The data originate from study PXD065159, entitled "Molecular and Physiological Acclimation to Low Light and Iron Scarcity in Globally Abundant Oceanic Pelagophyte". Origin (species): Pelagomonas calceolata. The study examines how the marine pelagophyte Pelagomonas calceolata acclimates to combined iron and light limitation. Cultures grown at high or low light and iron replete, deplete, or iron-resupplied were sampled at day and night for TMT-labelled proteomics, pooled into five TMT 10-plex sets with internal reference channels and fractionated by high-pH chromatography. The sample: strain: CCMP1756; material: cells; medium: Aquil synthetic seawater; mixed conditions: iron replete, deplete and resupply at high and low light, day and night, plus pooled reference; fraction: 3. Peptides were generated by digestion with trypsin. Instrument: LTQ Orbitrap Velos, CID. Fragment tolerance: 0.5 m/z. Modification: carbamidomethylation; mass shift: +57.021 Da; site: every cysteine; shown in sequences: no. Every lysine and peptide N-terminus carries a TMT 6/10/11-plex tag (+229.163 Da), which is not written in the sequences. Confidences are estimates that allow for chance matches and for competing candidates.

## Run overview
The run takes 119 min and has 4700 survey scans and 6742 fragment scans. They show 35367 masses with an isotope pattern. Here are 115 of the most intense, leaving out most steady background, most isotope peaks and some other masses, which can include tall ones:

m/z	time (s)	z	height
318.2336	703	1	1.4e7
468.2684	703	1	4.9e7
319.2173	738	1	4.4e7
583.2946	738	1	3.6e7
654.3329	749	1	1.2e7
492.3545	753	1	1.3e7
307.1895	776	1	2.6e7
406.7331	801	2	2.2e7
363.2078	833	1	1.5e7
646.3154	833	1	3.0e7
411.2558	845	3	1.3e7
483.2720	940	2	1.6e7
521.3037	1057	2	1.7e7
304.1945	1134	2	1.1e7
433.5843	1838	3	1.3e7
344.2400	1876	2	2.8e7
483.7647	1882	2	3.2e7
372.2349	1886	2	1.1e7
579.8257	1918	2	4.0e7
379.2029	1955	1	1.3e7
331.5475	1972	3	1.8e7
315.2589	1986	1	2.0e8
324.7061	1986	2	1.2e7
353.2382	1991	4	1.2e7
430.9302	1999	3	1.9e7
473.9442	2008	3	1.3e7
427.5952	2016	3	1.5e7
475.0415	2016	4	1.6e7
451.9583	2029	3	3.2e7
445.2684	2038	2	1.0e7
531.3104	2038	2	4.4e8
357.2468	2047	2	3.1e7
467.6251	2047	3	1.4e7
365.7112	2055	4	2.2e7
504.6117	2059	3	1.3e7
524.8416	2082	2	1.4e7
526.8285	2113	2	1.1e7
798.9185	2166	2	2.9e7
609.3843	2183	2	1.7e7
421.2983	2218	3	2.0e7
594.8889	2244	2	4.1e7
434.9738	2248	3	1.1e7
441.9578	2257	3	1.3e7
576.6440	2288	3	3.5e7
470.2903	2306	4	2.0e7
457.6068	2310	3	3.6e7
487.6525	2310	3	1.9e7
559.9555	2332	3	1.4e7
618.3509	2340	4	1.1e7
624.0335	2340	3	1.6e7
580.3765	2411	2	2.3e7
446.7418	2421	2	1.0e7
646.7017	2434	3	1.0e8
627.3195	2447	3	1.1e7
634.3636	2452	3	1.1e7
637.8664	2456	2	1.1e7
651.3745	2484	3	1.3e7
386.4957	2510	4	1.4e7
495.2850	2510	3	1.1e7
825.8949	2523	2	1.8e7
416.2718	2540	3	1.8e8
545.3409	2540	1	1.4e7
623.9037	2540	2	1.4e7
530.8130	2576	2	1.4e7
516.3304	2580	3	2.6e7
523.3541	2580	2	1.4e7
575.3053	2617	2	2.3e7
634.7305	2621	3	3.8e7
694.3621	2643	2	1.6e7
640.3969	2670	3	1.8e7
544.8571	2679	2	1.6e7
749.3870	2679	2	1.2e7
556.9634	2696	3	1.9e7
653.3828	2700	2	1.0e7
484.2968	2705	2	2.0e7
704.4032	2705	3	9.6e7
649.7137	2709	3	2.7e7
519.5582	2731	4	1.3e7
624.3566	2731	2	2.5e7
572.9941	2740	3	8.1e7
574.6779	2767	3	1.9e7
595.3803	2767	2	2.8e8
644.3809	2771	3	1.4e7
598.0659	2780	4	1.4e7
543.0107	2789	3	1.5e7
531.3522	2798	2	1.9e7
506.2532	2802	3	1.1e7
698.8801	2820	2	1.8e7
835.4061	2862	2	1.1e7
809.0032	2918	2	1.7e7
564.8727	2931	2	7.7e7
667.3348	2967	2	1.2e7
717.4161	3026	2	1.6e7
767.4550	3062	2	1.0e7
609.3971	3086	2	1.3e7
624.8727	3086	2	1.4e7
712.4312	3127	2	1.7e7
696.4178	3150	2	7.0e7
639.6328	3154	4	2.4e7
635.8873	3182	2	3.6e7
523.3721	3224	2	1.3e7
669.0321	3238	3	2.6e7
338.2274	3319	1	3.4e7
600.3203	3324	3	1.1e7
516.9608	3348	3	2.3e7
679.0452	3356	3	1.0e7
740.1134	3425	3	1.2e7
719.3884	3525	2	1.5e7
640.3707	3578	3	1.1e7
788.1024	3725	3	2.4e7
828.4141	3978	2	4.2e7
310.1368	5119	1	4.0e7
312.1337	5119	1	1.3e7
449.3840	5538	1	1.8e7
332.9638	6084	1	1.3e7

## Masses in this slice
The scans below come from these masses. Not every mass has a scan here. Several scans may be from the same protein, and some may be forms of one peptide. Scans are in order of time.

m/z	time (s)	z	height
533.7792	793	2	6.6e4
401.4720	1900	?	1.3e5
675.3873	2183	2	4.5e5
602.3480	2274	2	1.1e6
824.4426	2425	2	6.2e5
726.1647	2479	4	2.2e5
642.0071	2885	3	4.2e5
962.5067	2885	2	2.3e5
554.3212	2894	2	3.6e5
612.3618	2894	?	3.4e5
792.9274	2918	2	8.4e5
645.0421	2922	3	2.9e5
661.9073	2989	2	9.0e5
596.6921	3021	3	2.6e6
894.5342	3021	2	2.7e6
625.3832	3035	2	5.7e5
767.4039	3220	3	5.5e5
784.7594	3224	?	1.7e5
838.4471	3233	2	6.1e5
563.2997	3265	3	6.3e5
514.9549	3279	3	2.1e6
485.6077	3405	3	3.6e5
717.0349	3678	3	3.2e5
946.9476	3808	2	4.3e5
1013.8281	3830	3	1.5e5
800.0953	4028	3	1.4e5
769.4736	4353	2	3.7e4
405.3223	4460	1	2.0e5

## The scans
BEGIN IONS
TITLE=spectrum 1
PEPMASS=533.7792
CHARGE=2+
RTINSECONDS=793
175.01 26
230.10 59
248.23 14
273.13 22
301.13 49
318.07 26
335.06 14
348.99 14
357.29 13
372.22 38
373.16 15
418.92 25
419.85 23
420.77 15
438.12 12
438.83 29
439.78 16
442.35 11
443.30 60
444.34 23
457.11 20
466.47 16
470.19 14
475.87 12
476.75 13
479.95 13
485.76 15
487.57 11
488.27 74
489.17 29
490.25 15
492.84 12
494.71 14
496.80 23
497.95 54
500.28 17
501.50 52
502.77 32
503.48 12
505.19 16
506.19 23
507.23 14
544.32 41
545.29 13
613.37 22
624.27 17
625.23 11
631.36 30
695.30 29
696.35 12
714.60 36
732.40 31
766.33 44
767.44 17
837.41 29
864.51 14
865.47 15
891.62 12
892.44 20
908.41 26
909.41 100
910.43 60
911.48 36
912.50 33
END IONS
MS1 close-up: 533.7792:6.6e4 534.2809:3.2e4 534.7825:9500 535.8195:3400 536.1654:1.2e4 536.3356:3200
Call: AAATSTCR - 99%
Explained peaks: [(443.30, "b3"), (301.13, "b1"), (766.33, "y7"), (544.32, "b4"), (372.22, "b2"), (732.40, "b6"), (631.36, "b5"), (695.30, "y6"), (175.01, "y1"), (318.07, "y2-NH3"), (444.34, "b3 iso1"), (506.19, "y4-NH3"), (613.37, "b5-H2O"), (273.13, "a1"), (892.44, "b7"), (767.44, "y7 iso1"), (624.27, "y5"), (505.19, "y4-H2O"), (335.06, "y2"), (545.29, "b4 iso1"), (696.35, "y6 iso1")]

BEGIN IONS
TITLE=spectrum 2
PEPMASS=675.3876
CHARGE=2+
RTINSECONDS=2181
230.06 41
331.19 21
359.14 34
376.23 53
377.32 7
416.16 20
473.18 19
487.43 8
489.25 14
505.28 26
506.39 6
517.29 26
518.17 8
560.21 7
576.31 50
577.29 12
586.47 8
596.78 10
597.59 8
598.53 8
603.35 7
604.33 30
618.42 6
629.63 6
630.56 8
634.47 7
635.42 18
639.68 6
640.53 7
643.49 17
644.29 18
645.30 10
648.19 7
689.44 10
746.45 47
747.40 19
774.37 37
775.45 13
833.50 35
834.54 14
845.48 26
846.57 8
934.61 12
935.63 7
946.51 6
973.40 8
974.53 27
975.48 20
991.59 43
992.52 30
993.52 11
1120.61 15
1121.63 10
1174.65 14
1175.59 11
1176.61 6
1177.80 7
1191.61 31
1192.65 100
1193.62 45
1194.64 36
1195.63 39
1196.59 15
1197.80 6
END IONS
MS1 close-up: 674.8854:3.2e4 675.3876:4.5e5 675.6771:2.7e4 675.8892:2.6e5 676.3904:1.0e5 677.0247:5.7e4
Call: EGTSGIAEK - 99%
Explained peaks: [(376.23, "y1"), (576.31, "y3"), (746.45, "y5"), (991.59, "y8"), (774.37, "b6"), (833.50, "y6"), (359.14, "b1"), (604.33, "b4"), (992.52, "y8 iso1"), (974.53, "b8"), (845.48, "b7"), (505.28, "y2"), (517.29, "b3"), (331.19, "a1"), (975.48, "b8 iso1"), (416.16, "b2"), (747.40, "y5 iso1"), (834.54, "y6 iso1"), (489.25, "a3"), (775.45, "b6 iso1"), (577.29, "y3 iso1"), (934.61, "y7"), (689.44, "y4"), (487.43, "y8-H2O++ or y2-H2O"), (846.57, "b7 iso1"), (518.17, "b3 iso1"), (377.32, "y1 iso1"), (935.63, "y7 iso1"), (946.51, "a8"), (506.39, "y2 iso1")]

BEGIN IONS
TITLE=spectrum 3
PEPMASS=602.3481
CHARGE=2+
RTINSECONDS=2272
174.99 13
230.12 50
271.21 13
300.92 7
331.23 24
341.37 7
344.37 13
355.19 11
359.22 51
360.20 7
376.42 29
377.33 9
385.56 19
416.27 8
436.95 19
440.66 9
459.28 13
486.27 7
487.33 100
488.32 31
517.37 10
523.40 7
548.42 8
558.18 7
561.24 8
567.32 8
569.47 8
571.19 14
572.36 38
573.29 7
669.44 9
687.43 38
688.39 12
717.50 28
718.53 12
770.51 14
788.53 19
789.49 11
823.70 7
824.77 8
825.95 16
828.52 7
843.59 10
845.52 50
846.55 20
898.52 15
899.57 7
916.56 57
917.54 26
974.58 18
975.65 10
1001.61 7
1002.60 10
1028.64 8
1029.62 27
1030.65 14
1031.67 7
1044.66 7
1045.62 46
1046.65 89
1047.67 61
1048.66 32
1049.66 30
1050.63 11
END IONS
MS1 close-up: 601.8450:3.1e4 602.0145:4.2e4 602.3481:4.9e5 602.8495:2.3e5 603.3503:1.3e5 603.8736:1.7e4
Call: EQISTQIR - 99%
Explained peaks: [(487.33, "b2"), (916.56, "b6"), (359.22, "b1"), (845.52, "y7"), (572.36, "a3"), (687.43, "b4"), (488.32, "b2 iso1"), (717.50, "y6"), (1029.62, "b7"), (917.54, "b6 iso1"), (331.23, "a1"), (846.55, "y7 iso1"), (788.53, "b5"), (898.52, "b6-H2O"), (770.51, "b5-H2O"), (1030.65, "b7 iso1"), (271.21, "y2-NH3"), (459.28, "a2"), (688.39, "b4 iso1"), (718.53, "y6 iso1"), (789.49, "b5 iso1"), (517.37, "y4"), (669.44, "b4-H2O"), (416.27, "y3"), (360.20, "b1 iso1"), (1001.61, "a7"), (828.52, "y7-NH3")]

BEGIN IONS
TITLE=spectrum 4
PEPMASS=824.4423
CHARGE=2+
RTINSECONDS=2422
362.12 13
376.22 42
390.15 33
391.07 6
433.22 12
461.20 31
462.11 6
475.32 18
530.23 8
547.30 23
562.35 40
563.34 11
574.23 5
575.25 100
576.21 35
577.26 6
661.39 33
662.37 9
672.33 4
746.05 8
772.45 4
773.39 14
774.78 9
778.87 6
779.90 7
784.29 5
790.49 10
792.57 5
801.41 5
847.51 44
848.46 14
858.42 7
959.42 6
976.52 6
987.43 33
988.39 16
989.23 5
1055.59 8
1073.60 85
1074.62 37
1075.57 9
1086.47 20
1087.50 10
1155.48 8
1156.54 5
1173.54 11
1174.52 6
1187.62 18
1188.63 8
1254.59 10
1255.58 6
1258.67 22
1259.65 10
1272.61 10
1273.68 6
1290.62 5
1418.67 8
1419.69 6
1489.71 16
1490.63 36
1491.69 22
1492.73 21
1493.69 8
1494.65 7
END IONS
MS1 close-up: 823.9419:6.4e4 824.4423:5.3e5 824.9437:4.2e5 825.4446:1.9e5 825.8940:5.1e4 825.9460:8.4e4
Call: CANPEGEVSVK - 99%
Explained peaks: [(575.25, "b3"), (1073.60, "y8"), (847.51, "y6"), (376.22, "y1"), (562.35, "y3"), (1074.62, "y8 iso1"), (576.21, "b3 iso1"), (987.43, "b7"), (390.15, "b1"), (661.39, "y4"), (461.20, "b2"), (547.30, "a3"), (1258.67, "y10"), (1086.47, "b8"), (1187.62, "y9"), (475.32, "y2"), (988.39, "b7 iso1"), (773.39, "y5-NH3 or a5"), (848.46, "y6 iso1"), (362.12, "a1"), (433.22, "a2"), (563.34, "y3 iso1"), (1173.54, "b9"), (1087.50, "b8 iso1"), (790.49, "y5"), (1259.65, "y10 iso1"), (1272.61, "b10"), (1254.59, "b10-H2O"), (662.37, "y4 iso1"), (1188.63, "y9 iso1"), (1155.48, "b9-H2O"), (1055.59, "y8-H2O"), (858.42, "b6"), (1174.52, "b9 iso1"), (1273.68, "b10 iso1"), (976.52, "y7"), (462.11, "b2 iso1"), (391.07, "b1 iso1"), (801.41, "b5"), (784.29, "b5-NH3"), (772.45, "y5-H2O"), (672.33, "b4")]

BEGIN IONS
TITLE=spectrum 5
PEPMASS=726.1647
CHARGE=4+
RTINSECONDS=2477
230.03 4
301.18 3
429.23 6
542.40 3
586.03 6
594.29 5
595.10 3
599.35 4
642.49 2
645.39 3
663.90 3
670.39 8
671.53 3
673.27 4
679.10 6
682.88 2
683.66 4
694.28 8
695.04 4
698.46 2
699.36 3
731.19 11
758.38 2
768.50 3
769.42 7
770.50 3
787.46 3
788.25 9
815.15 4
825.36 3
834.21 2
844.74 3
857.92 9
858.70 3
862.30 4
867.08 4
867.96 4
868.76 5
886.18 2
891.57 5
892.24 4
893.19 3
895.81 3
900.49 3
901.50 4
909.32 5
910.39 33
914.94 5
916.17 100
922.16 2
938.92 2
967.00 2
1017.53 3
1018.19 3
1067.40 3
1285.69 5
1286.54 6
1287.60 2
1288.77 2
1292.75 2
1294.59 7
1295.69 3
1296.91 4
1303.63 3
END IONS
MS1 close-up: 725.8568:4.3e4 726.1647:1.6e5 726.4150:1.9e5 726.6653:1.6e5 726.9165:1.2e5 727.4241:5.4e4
Call: AQLGAVVTKDGSEQQNKGVER - 99%
Explained peaks: [(731.19, "y11++"), (788.25, "y12++"), (857.92, "b13++"), (670.39, "b5"), (769.42, "b6"), (429.23, "b2"), (599.35, "b4"), (1017.53, "y14++"), (671.53, "b5 iso1"), (301.18, "b1"), (542.40, "b3"), (770.50, "b6 iso1"), (967.00, "y13++"), (922.16, "b14++")]

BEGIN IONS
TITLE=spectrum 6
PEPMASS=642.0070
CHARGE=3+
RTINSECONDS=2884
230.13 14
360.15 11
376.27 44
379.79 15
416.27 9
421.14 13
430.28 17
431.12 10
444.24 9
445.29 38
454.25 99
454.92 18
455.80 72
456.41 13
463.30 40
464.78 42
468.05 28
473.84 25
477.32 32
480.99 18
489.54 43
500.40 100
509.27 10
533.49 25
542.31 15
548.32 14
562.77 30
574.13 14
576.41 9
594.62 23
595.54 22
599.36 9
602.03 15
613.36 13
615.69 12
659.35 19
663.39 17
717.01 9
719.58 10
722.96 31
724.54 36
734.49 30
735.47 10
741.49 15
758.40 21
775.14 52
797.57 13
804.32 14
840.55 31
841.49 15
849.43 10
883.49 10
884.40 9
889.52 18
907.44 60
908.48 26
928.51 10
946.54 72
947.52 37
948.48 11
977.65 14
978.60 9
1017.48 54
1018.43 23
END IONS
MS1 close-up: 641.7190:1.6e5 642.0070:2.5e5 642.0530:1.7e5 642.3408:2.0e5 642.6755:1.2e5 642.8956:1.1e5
Call: DNAEVTSAPFDATK - 99%
Explained peaks: [(500.40, "b8-H2O++"), (454.25, "y6++"), (946.54, "b7"), (907.44, "y6"), (1017.48, "b8"), (775.14, "b13++"), (376.27, "y1"), (489.54, "y7++"), (464.78, "b7-H2O++"), (947.52, "b7 iso1"), (724.54, "b12++"), (477.32, "y2"), (908.48, "y6 iso1"), (473.84, "b7++"), (533.49, "y8++"), (1018.43, "b8 iso1"), (758.40, "b5"), (659.35, "b4"), (889.52, "y6-H2O"), (663.39, "y4"), (548.32, "y3"), (509.27, "b8++")]

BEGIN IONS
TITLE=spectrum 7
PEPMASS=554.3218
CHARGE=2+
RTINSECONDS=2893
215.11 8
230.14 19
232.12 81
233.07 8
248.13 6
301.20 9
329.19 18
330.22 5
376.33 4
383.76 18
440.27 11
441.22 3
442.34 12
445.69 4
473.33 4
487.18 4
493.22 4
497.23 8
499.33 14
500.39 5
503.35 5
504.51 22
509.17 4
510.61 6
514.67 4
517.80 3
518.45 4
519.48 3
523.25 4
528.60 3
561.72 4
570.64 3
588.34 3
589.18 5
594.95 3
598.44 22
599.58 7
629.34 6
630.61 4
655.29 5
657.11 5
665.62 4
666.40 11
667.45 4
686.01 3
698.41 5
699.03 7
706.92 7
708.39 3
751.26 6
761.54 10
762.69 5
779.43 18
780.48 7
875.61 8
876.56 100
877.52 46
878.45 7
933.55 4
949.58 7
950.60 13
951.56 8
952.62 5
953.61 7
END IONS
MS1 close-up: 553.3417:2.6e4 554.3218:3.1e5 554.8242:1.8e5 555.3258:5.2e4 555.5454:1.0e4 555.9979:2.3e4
Call: VLGVYDGR - 99%
Explained peaks: [(876.56, "b6"), (232.12, "y2"), (877.52, "b6 iso1"), (598.44, "b4"), (329.19, "b1 or y3-H2O"), (779.43, "y7"), (499.33, "b3"), (442.34, "b2"), (666.40, "y6"), (761.54, "b5"), (301.20, "a1"), (215.11, "y2-NH3"), (780.48, "y7 iso1"), (599.58, "b4 iso1"), (762.69, "b5 iso1"), (500.39, "b3 iso1"), (667.45, "y6 iso1"), (933.55, "b7"), (493.22, "y4-NH3")]

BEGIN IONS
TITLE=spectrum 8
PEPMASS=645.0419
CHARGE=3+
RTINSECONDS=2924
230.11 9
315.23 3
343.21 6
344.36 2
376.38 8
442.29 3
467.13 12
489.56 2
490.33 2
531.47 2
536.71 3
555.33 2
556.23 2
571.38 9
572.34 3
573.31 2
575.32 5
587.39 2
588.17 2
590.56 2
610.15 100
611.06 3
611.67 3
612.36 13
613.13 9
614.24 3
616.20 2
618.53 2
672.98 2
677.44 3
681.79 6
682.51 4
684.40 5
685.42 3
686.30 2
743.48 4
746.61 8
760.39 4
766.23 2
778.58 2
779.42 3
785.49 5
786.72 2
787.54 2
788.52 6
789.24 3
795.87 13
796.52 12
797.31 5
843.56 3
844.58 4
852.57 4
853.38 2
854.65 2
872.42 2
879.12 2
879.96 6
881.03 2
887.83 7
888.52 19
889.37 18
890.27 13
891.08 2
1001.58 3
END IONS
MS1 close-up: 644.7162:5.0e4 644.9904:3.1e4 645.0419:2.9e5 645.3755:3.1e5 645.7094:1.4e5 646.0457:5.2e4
Call: IVELTSEATGGGGRK - 99%
Explained peaks: [(795.87, "y14++"), (467.13, "y8++"), (571.38, "b3"), (376.38, "y1"), (343.21, "b1"), (684.40, "b4"), (785.49, "b5"), (743.48, "y6-NH3"), (760.39, "y6"), (442.29, "b2"), (315.23, "a1"), (779.42, "b14++"), (1001.58, "b7"), (531.47, "y9++")]

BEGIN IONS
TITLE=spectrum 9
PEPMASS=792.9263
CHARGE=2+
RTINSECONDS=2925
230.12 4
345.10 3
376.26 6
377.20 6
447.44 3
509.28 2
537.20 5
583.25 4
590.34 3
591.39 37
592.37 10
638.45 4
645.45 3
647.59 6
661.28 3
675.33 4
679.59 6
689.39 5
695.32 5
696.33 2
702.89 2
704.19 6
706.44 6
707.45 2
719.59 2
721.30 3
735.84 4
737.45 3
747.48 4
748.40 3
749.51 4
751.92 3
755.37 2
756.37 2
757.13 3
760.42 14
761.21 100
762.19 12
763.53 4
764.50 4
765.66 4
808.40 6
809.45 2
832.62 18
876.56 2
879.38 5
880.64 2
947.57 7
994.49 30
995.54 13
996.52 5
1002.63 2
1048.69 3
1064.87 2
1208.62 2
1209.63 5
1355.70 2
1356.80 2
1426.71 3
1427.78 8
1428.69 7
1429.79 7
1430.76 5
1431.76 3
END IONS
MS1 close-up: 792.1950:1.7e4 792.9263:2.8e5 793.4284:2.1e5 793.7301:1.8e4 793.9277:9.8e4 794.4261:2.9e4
Call: FCTGLADGSAK - 99%
Explained peaks: [(591.39, "y4"), (994.49, "b7"), (760.42, "y6-NH3"), (995.54, "b7 iso1"), (592.37, "y4 iso1"), (947.57, "y8"), (706.44, "y5"), (376.26, "y1"), (808.40, "b5"), (377.20, "b1"), (879.38, "b6"), (695.32, "b4"), (1209.63, "b10"), (537.20, "b2"), (689.39, "y5-NH3"), (638.45, "b3"), (447.44, "y2"), (1048.69, "y9"), (696.33, "b4 iso1"), (707.45, "y5 iso1"), (1208.62, "y10"), (809.45, "b5 iso1"), (509.28, "a2")]

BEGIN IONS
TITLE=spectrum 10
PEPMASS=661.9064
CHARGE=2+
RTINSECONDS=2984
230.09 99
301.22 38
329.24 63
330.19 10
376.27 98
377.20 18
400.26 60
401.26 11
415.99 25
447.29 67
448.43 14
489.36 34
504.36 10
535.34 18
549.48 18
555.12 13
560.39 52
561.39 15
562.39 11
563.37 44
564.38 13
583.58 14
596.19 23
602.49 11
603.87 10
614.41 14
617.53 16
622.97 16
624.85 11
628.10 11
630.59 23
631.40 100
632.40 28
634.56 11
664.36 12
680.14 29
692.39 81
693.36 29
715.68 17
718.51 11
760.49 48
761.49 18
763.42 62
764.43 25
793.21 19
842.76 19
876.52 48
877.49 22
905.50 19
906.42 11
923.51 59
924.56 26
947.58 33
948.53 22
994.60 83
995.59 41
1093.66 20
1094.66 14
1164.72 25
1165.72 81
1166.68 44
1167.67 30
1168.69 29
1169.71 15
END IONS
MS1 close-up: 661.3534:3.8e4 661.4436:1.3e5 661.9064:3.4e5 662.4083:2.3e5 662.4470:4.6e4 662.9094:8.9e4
Call: VAYEALAK - 99%
Explained peaks: [(631.40, "y4"), (376.27, "y1"), (994.60, "y7"), (692.39, "b4"), (447.29, "y2"), (329.24, "b1"), (763.42, "b5"), (400.26, "b2"), (923.51, "y6"), (560.39, "y3"), (876.52, "b6"), (760.49, "y5"), (563.37, "b3"), (995.59, "y7 iso1"), (301.22, "a1"), (947.58, "b7"), (693.36, "b4 iso1"), (632.40, "y4 iso1"), (924.56, "y6 iso1"), (764.43, "b5 iso1"), (877.49, "b6 iso1"), (948.53, "b7 iso1"), (905.50, "y6-H2O"), (761.49, "y5 iso1"), (377.20, "y1 iso1"), (535.34, "a3"), (561.39, "y3 iso1"), (448.43, "y2 iso1"), (614.41, "y4-NH3"), (564.38, "b3 iso1"), (664.36, "a4"), (401.26, "b2 iso1"), (906.42, "y6-H2O iso1")]

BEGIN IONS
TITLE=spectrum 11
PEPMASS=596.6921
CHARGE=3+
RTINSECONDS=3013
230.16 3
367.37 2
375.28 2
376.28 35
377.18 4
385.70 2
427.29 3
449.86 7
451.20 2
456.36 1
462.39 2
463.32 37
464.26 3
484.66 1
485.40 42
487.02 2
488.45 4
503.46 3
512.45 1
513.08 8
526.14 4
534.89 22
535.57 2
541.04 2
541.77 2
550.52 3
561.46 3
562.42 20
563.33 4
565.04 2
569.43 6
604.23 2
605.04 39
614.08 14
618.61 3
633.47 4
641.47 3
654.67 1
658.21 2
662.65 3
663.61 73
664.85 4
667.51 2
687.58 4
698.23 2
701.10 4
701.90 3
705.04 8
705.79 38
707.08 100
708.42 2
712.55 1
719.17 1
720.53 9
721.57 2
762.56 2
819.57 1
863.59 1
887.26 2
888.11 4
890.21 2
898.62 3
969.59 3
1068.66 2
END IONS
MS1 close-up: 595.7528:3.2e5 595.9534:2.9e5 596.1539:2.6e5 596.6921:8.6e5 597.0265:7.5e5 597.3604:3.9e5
Call: IIGQEQAVSAVSK - 99%
Explained peaks: [(707.08, "b12++"), (663.61, "b11++"), (485.40, "a3 or b7++"), (605.04, "b10-H2O++"), (463.32, "y2"), (376.28, "y1"), (534.89, "b8++"), (562.42, "y3"), (614.08, "b10++"), (720.53, "y5"), (449.86, "b6++"), (569.43, "b9-H2O++"), (377.18, "y1 iso1"), (633.47, "y4"), (563.33, "y3 iso1"), (898.62, "b6"), (464.26, "y2 iso1"), (641.47, "b4"), (969.59, "b7"), (1068.66, "b8"), (721.57, "y5 iso1"), (819.57, "y6")]

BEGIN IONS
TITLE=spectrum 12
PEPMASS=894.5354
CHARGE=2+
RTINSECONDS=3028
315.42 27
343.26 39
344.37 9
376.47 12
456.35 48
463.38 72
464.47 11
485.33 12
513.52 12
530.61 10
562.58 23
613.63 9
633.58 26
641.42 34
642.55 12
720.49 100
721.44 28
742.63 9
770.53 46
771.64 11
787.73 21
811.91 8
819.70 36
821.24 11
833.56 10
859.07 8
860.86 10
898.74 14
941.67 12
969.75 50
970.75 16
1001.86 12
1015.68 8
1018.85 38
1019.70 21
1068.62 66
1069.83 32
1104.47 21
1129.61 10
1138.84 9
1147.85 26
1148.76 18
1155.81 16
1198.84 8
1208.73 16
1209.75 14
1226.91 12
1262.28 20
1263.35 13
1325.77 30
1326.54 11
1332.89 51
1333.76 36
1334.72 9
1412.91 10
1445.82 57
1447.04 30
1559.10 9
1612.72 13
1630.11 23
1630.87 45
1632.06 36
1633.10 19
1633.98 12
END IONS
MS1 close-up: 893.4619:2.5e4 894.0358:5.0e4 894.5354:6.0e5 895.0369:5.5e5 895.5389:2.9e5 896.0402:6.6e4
The same neutral mass as scan 11, at another charge and at about the same time. Recurring here: scan 11's b7, b8, y1, y2, y3, y4, y5 and y6.
Call: IIGQEQAVSAVSK - 99%
Explained peaks: [(720.49, "y5"), (463.38, "y2"), (1068.62, "b8"), (1445.82, "y12"), (1332.89, "y11"), (969.75, "b7"), (456.35, "b2"), (770.53, "b5"), (343.26, "b1"), (1018.85, "y8"), (819.70, "y6"), (1333.76, "y11 iso1"), (641.42, "b4"), (1325.77, "b11"), (721.44, "y5 iso1"), (315.42, "a1"), (1147.85, "y9"), (633.58, "y4"), (562.58, "y3"), (1019.70, "y8 iso1"), (1148.76, "y9 iso1"), (970.75, "b7 iso1"), (1208.73, "b10-H2O"), (1155.81, "b9"), (898.74, "b6"), (376.47, "y1"), (1226.91, "b10"), (513.52, "b3"), (941.67, "a7"), (642.55, "b4 iso1"), (485.33, "a3"), (771.64, "b5 iso1"), (464.47, "y2 iso1"), (1129.61, "y9-H2O"), (1412.91, "b12"), (613.63, "a4"), (742.63, "a5"), (1138.84, "b9-NH3")]

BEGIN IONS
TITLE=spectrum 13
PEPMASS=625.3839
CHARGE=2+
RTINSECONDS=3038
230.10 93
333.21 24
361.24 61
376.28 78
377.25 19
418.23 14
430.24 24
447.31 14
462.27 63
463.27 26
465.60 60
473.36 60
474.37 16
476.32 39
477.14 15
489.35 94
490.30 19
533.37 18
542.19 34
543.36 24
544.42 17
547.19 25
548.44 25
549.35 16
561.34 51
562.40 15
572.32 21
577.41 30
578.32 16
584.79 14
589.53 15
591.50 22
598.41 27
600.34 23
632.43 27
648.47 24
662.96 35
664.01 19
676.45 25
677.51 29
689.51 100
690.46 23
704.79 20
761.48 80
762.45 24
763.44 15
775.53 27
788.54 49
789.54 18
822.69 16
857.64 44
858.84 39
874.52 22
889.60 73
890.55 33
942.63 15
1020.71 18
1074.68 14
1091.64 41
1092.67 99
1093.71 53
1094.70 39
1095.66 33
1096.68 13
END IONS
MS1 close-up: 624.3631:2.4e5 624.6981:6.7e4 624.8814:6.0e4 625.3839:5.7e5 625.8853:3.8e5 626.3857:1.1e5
Call: MTVAELK - 90%
Explained peaks: [(689.51, "y4"), (489.35, "y2"), (761.48, "b5"), (376.28, "y1"), (889.60, "y6"), (462.27, "b2"), (361.24, "b1"), (561.34, "b3"), (788.54, "y5"), (890.55, "y6 iso1"), (632.43, "b4"), (463.27, "b2 iso1"), (762.45, "b5 iso1"), (333.21, "a1"), (690.46, "y4 iso1"), (874.52, "b6"), (377.25, "y1 iso1"), (490.30, "y2 iso1"), (789.54, "y5 iso1"), (533.37, "a3"), (562.40, "b3 iso1")]

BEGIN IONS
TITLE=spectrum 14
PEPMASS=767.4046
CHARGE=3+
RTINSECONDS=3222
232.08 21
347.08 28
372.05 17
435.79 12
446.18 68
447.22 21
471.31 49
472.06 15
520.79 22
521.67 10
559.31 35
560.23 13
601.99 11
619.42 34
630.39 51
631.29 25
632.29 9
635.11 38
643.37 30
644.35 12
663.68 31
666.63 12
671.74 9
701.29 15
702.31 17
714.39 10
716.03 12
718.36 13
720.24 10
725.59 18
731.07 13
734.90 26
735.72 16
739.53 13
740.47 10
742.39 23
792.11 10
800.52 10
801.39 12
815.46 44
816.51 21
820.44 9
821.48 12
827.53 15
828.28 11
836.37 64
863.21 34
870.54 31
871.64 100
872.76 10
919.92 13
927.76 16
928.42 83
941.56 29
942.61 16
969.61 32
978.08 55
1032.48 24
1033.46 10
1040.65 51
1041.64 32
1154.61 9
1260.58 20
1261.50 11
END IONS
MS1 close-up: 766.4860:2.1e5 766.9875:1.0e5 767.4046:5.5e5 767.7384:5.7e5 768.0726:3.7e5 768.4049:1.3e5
Call: LQTAVQAVNNGCGGAAIVDGR - 99%
Explained peaks: [(871.64, "b16++"), (928.42, "b17++"), (446.18, "y4"), (836.37, "b15++"), (630.39, "y6"), (1040.65, "b8"), (471.31, "b2"), (815.46, "y9"), (635.11, "b10++"), (559.31, "y5"), (1041.64, "b8 iso1"), (870.54, "b6"), (663.68, "b11++"), (643.37, "b4"), (941.56, "b7"), (347.08, "y3"), (631.29, "y6 iso1"), (1032.48, "y11"), (742.39, "b5"), (232.08, "y2"), (816.51, "y9 iso1"), (447.22, "y4 iso1"), (1260.58, "y13"), (942.61, "b7 iso1"), (701.29, "y7"), (560.23, "y5 iso1"), (644.35, "b4 iso1"), (716.03, "y15++"), (1261.50, "y13 iso1"), (1033.46, "y11 iso1"), (800.52, "b14++"), (820.44, "y17-H2O++"), (1154.61, "b9")]

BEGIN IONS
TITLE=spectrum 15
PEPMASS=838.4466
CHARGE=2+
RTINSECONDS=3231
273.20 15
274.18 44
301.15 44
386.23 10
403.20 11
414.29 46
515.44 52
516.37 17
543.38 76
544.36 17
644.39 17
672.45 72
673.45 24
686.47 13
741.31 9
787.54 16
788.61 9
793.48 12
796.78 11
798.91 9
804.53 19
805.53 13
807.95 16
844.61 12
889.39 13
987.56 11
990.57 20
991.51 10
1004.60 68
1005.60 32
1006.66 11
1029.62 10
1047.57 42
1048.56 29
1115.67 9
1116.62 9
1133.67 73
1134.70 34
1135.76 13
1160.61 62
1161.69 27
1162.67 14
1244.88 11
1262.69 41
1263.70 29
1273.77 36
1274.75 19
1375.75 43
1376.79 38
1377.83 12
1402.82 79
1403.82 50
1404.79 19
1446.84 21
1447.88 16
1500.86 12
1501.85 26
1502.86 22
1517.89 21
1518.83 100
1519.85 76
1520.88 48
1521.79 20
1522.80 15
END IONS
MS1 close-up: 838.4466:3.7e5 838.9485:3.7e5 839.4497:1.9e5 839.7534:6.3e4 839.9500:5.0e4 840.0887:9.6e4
Call: ALEECGTGLIEVR - 99%
Explained peaks: [(1402.82, "b11"), (543.38, "b3"), (1133.67, "y10"), (672.45, "b4"), (1004.60, "y9"), (1160.61, "b9"), (515.44, "a3"), (1403.82, "b11 iso1"), (414.29, "b2"), (301.15, "b1"), (274.18, "y2"), (1375.75, "y12"), (1047.57, "b8"), (1262.69, "y11"), (1376.79, "y12 iso1"), (1273.77, "b10"), (1134.70, "y10 iso1"), (1005.60, "y9 iso1"), (1048.56, "b8 iso1"), (1263.70, "y11 iso1"), (1161.69, "b9 iso1"), (1501.85, "b12"), (673.45, "b4 iso1"), (1502.86, "b12 iso1"), (990.57, "b7"), (1274.75, "b10 iso1"), (804.53, "a5"), (516.37, "y4"), (644.39, "a4"), (544.36, "b3 iso1"), (787.54, "y7"), (273.20, "a1"), (889.39, "b6"), (686.47, "y6"), (844.61, "y8"), (987.56, "y9-NH3"), (403.20, "y3"), (386.23, "y3-NH3 or a2"), (1029.62, "b8-H2O"), (991.51, "b7 iso1"), (788.61, "y7 iso1"), (1115.67, "y10-H2O")]

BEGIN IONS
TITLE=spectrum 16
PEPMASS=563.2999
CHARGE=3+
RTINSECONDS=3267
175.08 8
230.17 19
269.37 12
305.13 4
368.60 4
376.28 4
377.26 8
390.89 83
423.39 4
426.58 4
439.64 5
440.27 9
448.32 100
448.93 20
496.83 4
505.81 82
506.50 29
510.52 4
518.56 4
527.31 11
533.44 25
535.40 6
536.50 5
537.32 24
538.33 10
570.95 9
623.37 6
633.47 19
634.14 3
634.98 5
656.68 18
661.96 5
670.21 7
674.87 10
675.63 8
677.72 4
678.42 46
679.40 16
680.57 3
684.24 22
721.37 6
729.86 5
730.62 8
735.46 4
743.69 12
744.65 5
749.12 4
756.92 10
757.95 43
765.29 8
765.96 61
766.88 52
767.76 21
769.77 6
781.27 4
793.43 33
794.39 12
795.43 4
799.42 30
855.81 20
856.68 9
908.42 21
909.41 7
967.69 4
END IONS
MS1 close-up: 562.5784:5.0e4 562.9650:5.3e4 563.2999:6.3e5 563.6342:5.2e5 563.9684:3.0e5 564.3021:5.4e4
Call: FWDDDKTFR - 99%
Explained peaks: [(448.32, "y5++"), (390.89, "y4++"), (505.81, "y6++"), (678.42, "b3"), (793.43, "b4"), (684.24, "b7++"), (908.42, "b5"), (633.47, "b6++"), (656.68, "y8++"), (679.40, "b3 iso1"), (794.39, "b4 iso1"), (674.87, "b7-H2O++"), (175.08, "y1"), (377.26, "b1"), (909.41, "b5 iso1"), (535.40, "a2"), (305.13, "y2-NH3"), (423.39, "y3")]

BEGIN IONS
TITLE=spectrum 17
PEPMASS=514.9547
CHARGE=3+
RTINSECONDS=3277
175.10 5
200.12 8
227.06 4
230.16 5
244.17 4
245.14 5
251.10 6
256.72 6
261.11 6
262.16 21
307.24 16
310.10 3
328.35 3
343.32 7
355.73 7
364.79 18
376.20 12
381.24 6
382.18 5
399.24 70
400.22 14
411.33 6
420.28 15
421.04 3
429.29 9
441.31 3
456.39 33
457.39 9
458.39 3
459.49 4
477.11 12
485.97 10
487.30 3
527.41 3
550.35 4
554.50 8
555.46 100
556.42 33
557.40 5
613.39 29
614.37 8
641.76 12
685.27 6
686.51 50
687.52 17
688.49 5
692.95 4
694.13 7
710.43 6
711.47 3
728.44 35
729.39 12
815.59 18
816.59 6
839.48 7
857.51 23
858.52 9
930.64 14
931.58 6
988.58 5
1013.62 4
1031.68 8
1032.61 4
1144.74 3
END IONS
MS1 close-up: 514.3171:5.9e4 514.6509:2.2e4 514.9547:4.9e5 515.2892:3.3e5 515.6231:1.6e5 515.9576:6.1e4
Call: LLVMEDTLHSR - 99%
Explained peaks: [(555.46, "b3"), (399.24, "y3"), (686.51, "b4"), (728.44, "y6"), (556.42, "b3 iso1"), (456.39, "b2"), (613.39, "y5"), (857.51, "y7"), (262.16, "y2"), (364.79, "y6++"), (815.59, "b5"), (687.52, "b4 iso1"), (307.24, "y5++"), (420.28, "y7-H2O++"), (930.64, "b6"), (400.22, "y3 iso1"), (641.76, "b9++"), (729.39, "y6 iso1"), (485.97, "y8-H2O++"), (429.29, "y7++"), (457.39, "b2 iso1"), (858.52, "y7 iso1"), (614.37, "y5 iso1"), (200.12, "y3++"), (1031.68, "b7"), (839.48, "y7-H2O"), (343.32, "b1"), (931.58, "b6 iso1"), (816.59, "b5 iso1"), (710.43, "y6-H2O"), (256.72, "y4++"), (381.24, "y3-H2O"), (988.58, "y8"), (245.14, "y2-NH3"), (175.10, "y1"), (1013.62, "b7-H2O"), (1032.61, "b7 iso1"), (244.17, "y2-H2O"), (1144.74, "b8"), (711.47, "y6-H2O iso1"), (527.41, "a3")]

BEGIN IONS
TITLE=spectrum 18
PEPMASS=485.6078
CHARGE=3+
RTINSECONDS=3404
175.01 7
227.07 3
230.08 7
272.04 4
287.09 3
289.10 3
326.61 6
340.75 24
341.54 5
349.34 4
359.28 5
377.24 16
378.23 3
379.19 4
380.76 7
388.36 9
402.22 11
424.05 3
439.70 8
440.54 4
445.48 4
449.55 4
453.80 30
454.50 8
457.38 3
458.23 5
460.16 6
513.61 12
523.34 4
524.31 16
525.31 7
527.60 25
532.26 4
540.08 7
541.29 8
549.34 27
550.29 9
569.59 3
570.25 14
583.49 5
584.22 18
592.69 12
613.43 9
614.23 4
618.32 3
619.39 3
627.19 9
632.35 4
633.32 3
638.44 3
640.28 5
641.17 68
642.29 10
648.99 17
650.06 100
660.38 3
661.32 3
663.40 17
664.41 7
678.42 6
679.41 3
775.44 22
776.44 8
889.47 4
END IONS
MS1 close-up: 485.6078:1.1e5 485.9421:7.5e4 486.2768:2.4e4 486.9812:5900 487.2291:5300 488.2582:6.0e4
Call: FFRPEFLNR - 99%
Explained peaks: [(641.17, "b8++"), (453.80, "b5++"), (549.34, "y4"), (527.60, "b6++"), (340.75, "b3++"), (775.44, "y6"), (584.22, "b7++"), (663.40, "b3-NH3"), (524.31, "b2"), (377.24, "b1"), (402.22, "y3"), (388.36, "y6++"), (550.29, "y4 iso1"), (776.44, "y6 iso1"), (525.31, "b2 iso1"), (664.41, "b3-NH3 iso1"), (678.42, "y5"), (349.34, "a1"), (289.10, "y2"), (660.38, "y5-H2O"), (679.41, "y5 iso1"), (378.23, "b1 iso1")]

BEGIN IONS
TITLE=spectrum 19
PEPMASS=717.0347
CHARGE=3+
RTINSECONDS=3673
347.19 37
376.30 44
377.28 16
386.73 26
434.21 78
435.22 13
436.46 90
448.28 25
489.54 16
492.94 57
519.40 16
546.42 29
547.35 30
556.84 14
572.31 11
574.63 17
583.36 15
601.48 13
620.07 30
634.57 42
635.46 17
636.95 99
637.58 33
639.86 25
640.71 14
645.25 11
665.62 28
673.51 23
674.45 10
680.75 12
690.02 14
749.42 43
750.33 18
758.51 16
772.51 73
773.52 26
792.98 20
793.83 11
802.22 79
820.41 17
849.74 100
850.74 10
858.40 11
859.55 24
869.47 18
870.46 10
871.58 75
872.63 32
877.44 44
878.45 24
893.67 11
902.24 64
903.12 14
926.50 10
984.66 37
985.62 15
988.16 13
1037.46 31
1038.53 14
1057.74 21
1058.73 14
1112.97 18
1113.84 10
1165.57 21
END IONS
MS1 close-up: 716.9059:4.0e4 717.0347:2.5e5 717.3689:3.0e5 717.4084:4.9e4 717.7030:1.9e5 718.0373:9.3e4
Call: FAPGAVVLQCGADSLSGDR - 99%
Explained peaks: [(849.74, "b15-H2O++"), (636.95, "b10++"), (802.22, "b14++"), (434.21, "y4"), (871.58, "b7"), (772.51, "b6"), (902.24, "b16++"), (877.44, "y9"), (749.42, "y7"), (347.19, "y3"), (984.66, "b8"), (872.63, "b7 iso1"), (1037.46, "y10"), (547.35, "y5"), (665.62, "b11++"), (773.52, "b6 iso1"), (639.86, "y12++"), (448.28, "b2"), (878.45, "y9 iso1"), (673.51, "b5"), (1165.57, "y11"), (792.98, "b14-H2O++"), (750.33, "y7 iso1"), (820.41, "y8"), (758.51, "b13++"), (519.40, "y10++"), (583.36, "y11++"), (985.62, "b8 iso1"), (1038.53, "y10 iso1"), (556.84, "b9++"), (435.22, "y4 iso1"), (988.16, "b18++"), (674.45, "b5 iso1")]

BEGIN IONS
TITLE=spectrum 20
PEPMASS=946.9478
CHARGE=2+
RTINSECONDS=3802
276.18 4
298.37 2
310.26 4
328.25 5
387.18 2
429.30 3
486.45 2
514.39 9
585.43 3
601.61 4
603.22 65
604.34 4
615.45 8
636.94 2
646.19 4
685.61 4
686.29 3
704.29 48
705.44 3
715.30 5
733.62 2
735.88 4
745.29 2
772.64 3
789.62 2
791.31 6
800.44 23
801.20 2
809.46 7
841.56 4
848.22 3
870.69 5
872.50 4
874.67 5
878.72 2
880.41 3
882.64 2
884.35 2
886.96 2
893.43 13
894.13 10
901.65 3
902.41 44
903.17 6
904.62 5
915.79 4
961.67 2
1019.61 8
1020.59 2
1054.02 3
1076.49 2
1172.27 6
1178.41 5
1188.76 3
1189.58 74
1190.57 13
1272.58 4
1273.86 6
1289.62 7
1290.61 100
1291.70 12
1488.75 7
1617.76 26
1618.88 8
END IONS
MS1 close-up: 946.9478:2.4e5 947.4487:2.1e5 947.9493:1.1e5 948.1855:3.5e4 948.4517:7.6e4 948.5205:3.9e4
Call: LEENGCSGLTPTEWA - 99%
Explained peaks: [(1290.61, "b10"), (1189.58, "b9"), (603.22, "y5"), (704.29, "y6"), (1617.76, "b13"), (1190.57, "b9 iso1"), (1291.70, "b10 iso1"), (1019.61, "b7"), (1618.88, "b13 iso1"), (1488.75, "b12"), (715.30, "b4"), (1178.41, "y11"), (1272.58, "b10-H2O"), (276.18, "y2"), (604.34, "y5 iso1"), (705.44, "y6 iso1"), (686.29, "y6-H2O"), (1020.59, "b7 iso1"), (1076.49, "b8"), (387.18, "y3-H2O")]

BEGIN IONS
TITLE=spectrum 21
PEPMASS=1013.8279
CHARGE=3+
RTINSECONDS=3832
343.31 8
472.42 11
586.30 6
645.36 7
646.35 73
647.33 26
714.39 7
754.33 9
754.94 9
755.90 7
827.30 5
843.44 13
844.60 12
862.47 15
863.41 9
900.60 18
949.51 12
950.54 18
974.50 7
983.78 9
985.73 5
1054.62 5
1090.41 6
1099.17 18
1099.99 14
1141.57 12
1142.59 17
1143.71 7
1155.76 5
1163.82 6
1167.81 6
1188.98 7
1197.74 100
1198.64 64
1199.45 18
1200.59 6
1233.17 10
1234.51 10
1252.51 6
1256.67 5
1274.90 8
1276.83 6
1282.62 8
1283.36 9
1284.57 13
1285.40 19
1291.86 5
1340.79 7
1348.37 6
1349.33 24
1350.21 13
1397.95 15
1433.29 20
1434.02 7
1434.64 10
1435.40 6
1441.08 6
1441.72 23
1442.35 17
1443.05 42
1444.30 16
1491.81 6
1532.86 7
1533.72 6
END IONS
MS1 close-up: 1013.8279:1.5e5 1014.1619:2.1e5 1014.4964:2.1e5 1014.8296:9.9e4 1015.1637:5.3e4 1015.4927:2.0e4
Call: IENQEGLENFESICRETDAVMVAR - 99%
Explained peaks: [(1197.74, "b18++"), (646.35, "y6"), (647.33, "y6 iso1"), (1349.33, "y23++"), (1433.29, "b23++"), (1099.17, "y19++"), (900.60, "b6"), (1142.59, "b8"), (862.47, "y8"), (1397.95, "b22++"), (1284.57, "y22++"), (843.44, "b5"), (949.51, "y16++"), (472.42, "b2"), (1233.17, "b19++"), (754.33, "y13++"), (863.41, "y8 iso1"), (343.31, "b1"), (1282.62, "b20++"), (714.39, "b4"), (974.50, "y9-NH3"), (1143.71, "b8 iso1"), (1532.86, "b11"), (586.30, "b3"), (1163.82, "y20++"), (1533.72, "b11 iso1"), (1348.37, "b21++"), (1256.67, "b9")]

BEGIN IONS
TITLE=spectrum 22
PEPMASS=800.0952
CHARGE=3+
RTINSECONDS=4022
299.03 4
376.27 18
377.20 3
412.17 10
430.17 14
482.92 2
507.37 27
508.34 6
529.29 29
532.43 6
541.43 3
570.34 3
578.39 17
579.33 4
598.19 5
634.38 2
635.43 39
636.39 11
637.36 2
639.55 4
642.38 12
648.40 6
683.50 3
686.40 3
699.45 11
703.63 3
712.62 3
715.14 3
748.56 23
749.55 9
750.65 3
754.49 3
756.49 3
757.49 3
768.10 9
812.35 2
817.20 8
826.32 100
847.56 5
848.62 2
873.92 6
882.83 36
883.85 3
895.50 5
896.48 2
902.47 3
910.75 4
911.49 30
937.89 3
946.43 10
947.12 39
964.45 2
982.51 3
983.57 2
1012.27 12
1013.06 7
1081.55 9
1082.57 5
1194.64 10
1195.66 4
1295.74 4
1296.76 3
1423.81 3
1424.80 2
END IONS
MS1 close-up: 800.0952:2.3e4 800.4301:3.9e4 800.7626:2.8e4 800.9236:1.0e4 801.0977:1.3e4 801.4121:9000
Call: NDDGTYSVLTQQVIGAMK - 99%
Explained peaks: [(826.32, "b13++"), (635.43, "y4"), (882.83, "b14++"), (507.37, "y2"), (748.56, "y5"), (376.27, "y1"), (578.39, "y3"), (1012.27, "b17++"), (636.39, "y4 iso1"), (946.43, "b16++"), (1194.64, "b9"), (749.55, "y5 iso1"), (1081.55, "b8"), (648.40, "b10++"), (508.34, "y2 iso1"), (1082.57, "b8 iso1"), (895.50, "b6"), (847.56, "y6"), (1195.66, "b9 iso1"), (579.33, "y3 iso1"), (1295.74, "b10"), (1423.81, "b11"), (377.20, "y1 iso1"), (712.62, "b11++"), (982.51, "b7"), (1296.76, "b10 iso1"), (1424.80, "b11 iso1"), (964.45, "b7-H2O"), (848.62, "y6 iso1"), (896.48, "b6 iso1")]

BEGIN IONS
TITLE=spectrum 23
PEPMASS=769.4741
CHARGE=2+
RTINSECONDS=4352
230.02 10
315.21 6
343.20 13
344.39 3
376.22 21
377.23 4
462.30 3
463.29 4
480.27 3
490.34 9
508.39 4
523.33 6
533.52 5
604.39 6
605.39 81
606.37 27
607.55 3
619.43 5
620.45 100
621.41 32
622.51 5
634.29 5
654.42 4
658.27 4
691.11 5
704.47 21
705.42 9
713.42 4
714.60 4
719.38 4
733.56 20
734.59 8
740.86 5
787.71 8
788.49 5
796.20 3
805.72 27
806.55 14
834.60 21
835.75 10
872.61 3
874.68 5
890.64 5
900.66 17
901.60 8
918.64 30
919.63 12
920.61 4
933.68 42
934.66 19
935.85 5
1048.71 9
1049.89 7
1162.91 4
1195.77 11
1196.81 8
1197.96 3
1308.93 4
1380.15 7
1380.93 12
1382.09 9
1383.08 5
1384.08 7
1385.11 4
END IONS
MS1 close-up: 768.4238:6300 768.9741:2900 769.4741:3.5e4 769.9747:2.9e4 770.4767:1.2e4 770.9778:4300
Call: LFDVTLPFK - 99%
Explained peaks: [(620.45, "y3"), (605.39, "b3"), (933.68, "y6"), (621.41, "y3 iso1"), (918.64, "b6"), (805.72, "b5"), (606.37, "b3 iso1"), (834.60, "y5"), (704.47, "b4"), (376.22, "y1"), (733.56, "y4"), (934.66, "y6 iso1"), (900.66, "b6-H2O"), (806.55, "b5 iso1"), (343.20, "b1"), (919.63, "b6 iso1"), (1195.77, "y8"), (835.75, "y5 iso1"), (1048.71, "y7"), (490.34, "b2"), (705.42, "b4 iso1"), (1196.81, "y8 iso1"), (734.59, "y4 iso1"), (1049.89, "y7 iso1"), (523.33, "y2"), (890.64, "a6"), (377.23, "y1 iso1"), (462.30, "a2")]

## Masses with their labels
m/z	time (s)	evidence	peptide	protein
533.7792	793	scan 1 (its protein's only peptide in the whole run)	AAATSTCR	Uncharacterized protein (A0A7S3ZZJ5) (rests on one peptide)
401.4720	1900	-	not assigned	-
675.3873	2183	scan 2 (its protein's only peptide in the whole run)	EGTSGIAEK	phosphoribosyl-ATP diphosphatase (A0A8J2SF43) (rests on one peptide)
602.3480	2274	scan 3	EQISTQIR	Prohibitin (A0A7S4E3P4)
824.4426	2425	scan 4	CANPEGEVSVK	glutamate synthase (ferredoxin) (A0A8J2SWB0)
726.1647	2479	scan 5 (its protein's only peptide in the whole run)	AQLGAVVTKDGSEQQNKGVER	Uncharacterized protein (A0A7S4A6P7) (rests on one peptide)
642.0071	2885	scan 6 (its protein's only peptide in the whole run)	DNAEVTSAPFDATK	Uncharacterized protein (A0A8J2STH3) (rests on one peptide)
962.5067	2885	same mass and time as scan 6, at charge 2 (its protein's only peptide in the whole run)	DNAEVTSAPFDATK	Uncharacterized protein (A0A8J2STH3) (rests on one peptide)
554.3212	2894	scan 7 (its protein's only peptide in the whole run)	VLGVYDGR	Calcineurin-like phosphoesterase domain-containing protein (A0A7S3ZYK7) (rests on one peptide)
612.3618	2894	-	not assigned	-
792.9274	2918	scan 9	FCTGLADGSAK	EF-hand domain-containing protein (A0A7S3ZPK7)
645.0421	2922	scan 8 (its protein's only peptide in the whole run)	IVELTSEATGGGGRK	polyribonucleotide nucleotidyltransferase (A0A8J2SHL9) (rests on one peptide)
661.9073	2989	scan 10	VAYEALAK	glutamate synthase (ferredoxin) (A0A8J2SWB0)
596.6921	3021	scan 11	IIGQEQAVSAVSK	Clp R domain-containing protein (A0A7S3ZK17)
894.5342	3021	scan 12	IIGQEQAVSAVSK	Clp R domain-containing protein (A0A7S3ZK17)
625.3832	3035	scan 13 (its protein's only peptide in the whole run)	MTVAELK	PSP proline-rich domain-containing protein (A0A8J2SAZ8) (rests on one peptide)
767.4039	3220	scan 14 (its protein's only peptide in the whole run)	LQTAVQAVNNGCGGAAIVDGR	acetylglutamate kinase (A0A8J2S7C4) (rests on one peptide)
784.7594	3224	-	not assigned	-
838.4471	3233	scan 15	ALEECGTGLIEVR	Prohibitin (A0A7S4E3P4)
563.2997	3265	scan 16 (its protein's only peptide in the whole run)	FWDDDKTFR	leucine--tRNA ligase (A0A8J2WZM2) (rests on one peptide)
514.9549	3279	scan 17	LLVMEDTLHSR	Clp R domain-containing protein (A0A7S3ZK17)
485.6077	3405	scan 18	FFRPEFLNR	Clp R domain-containing protein (A0A7S3ZK17)
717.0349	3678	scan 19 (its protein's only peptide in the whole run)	FAPGAVVLQCGADSLSGDR	Histone deacetylase (A0A7S3ZWX5) (rests on one peptide)
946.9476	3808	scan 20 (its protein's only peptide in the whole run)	LEENGCSGLTPTEWA	Cytochrome c peroxidase, mitochondrial (A0A7S4A0A6) (rests on one peptide)
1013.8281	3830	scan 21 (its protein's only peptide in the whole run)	IENQEGLENFESICRETDAVMVAR	Pyruvate kinase (A0A7S4E4E5) (rests on one peptide)
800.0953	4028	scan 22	NDDGTYSVLTQQVIGAMK	EF-hand domain-containing protein (A0A7S3ZPK7)
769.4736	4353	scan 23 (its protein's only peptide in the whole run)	LFDVTLPFK	Uncharacterized protein (A0A8J2WQ57) (rests on one peptide)
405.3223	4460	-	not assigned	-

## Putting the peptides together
- Scans 3 and 15: 2 peptides of Prohibitin (PCAL00307_LOCUS4046, A0A7S4E3P4). These scans cover residues 143-150 and 226-238 of its 277 residues.
- Scans 4 and 10: 2 peptides of glutamate synthase (ferredoxin) (PECAL_5P22300, A0A8J2SWB0). These scans cover residues 789-796 and 1136-1146 of its 1644 residues.
- Scans 9 and 22: 2 peptides of EF-hand domain-containing protein (PCAL00307_LOCUS4892, A0A7S3ZPK7). These scans cover residues 29-39 and 85-102 of its 268 residues.
- Scans 11, 12, 17 and 18: 3 peptides of Clp R domain-containing protein (PCAL00307_LOCUS1198, A0A7S3ZK17). These scans cover residues 506-529 and 710-718 of its 833 residues.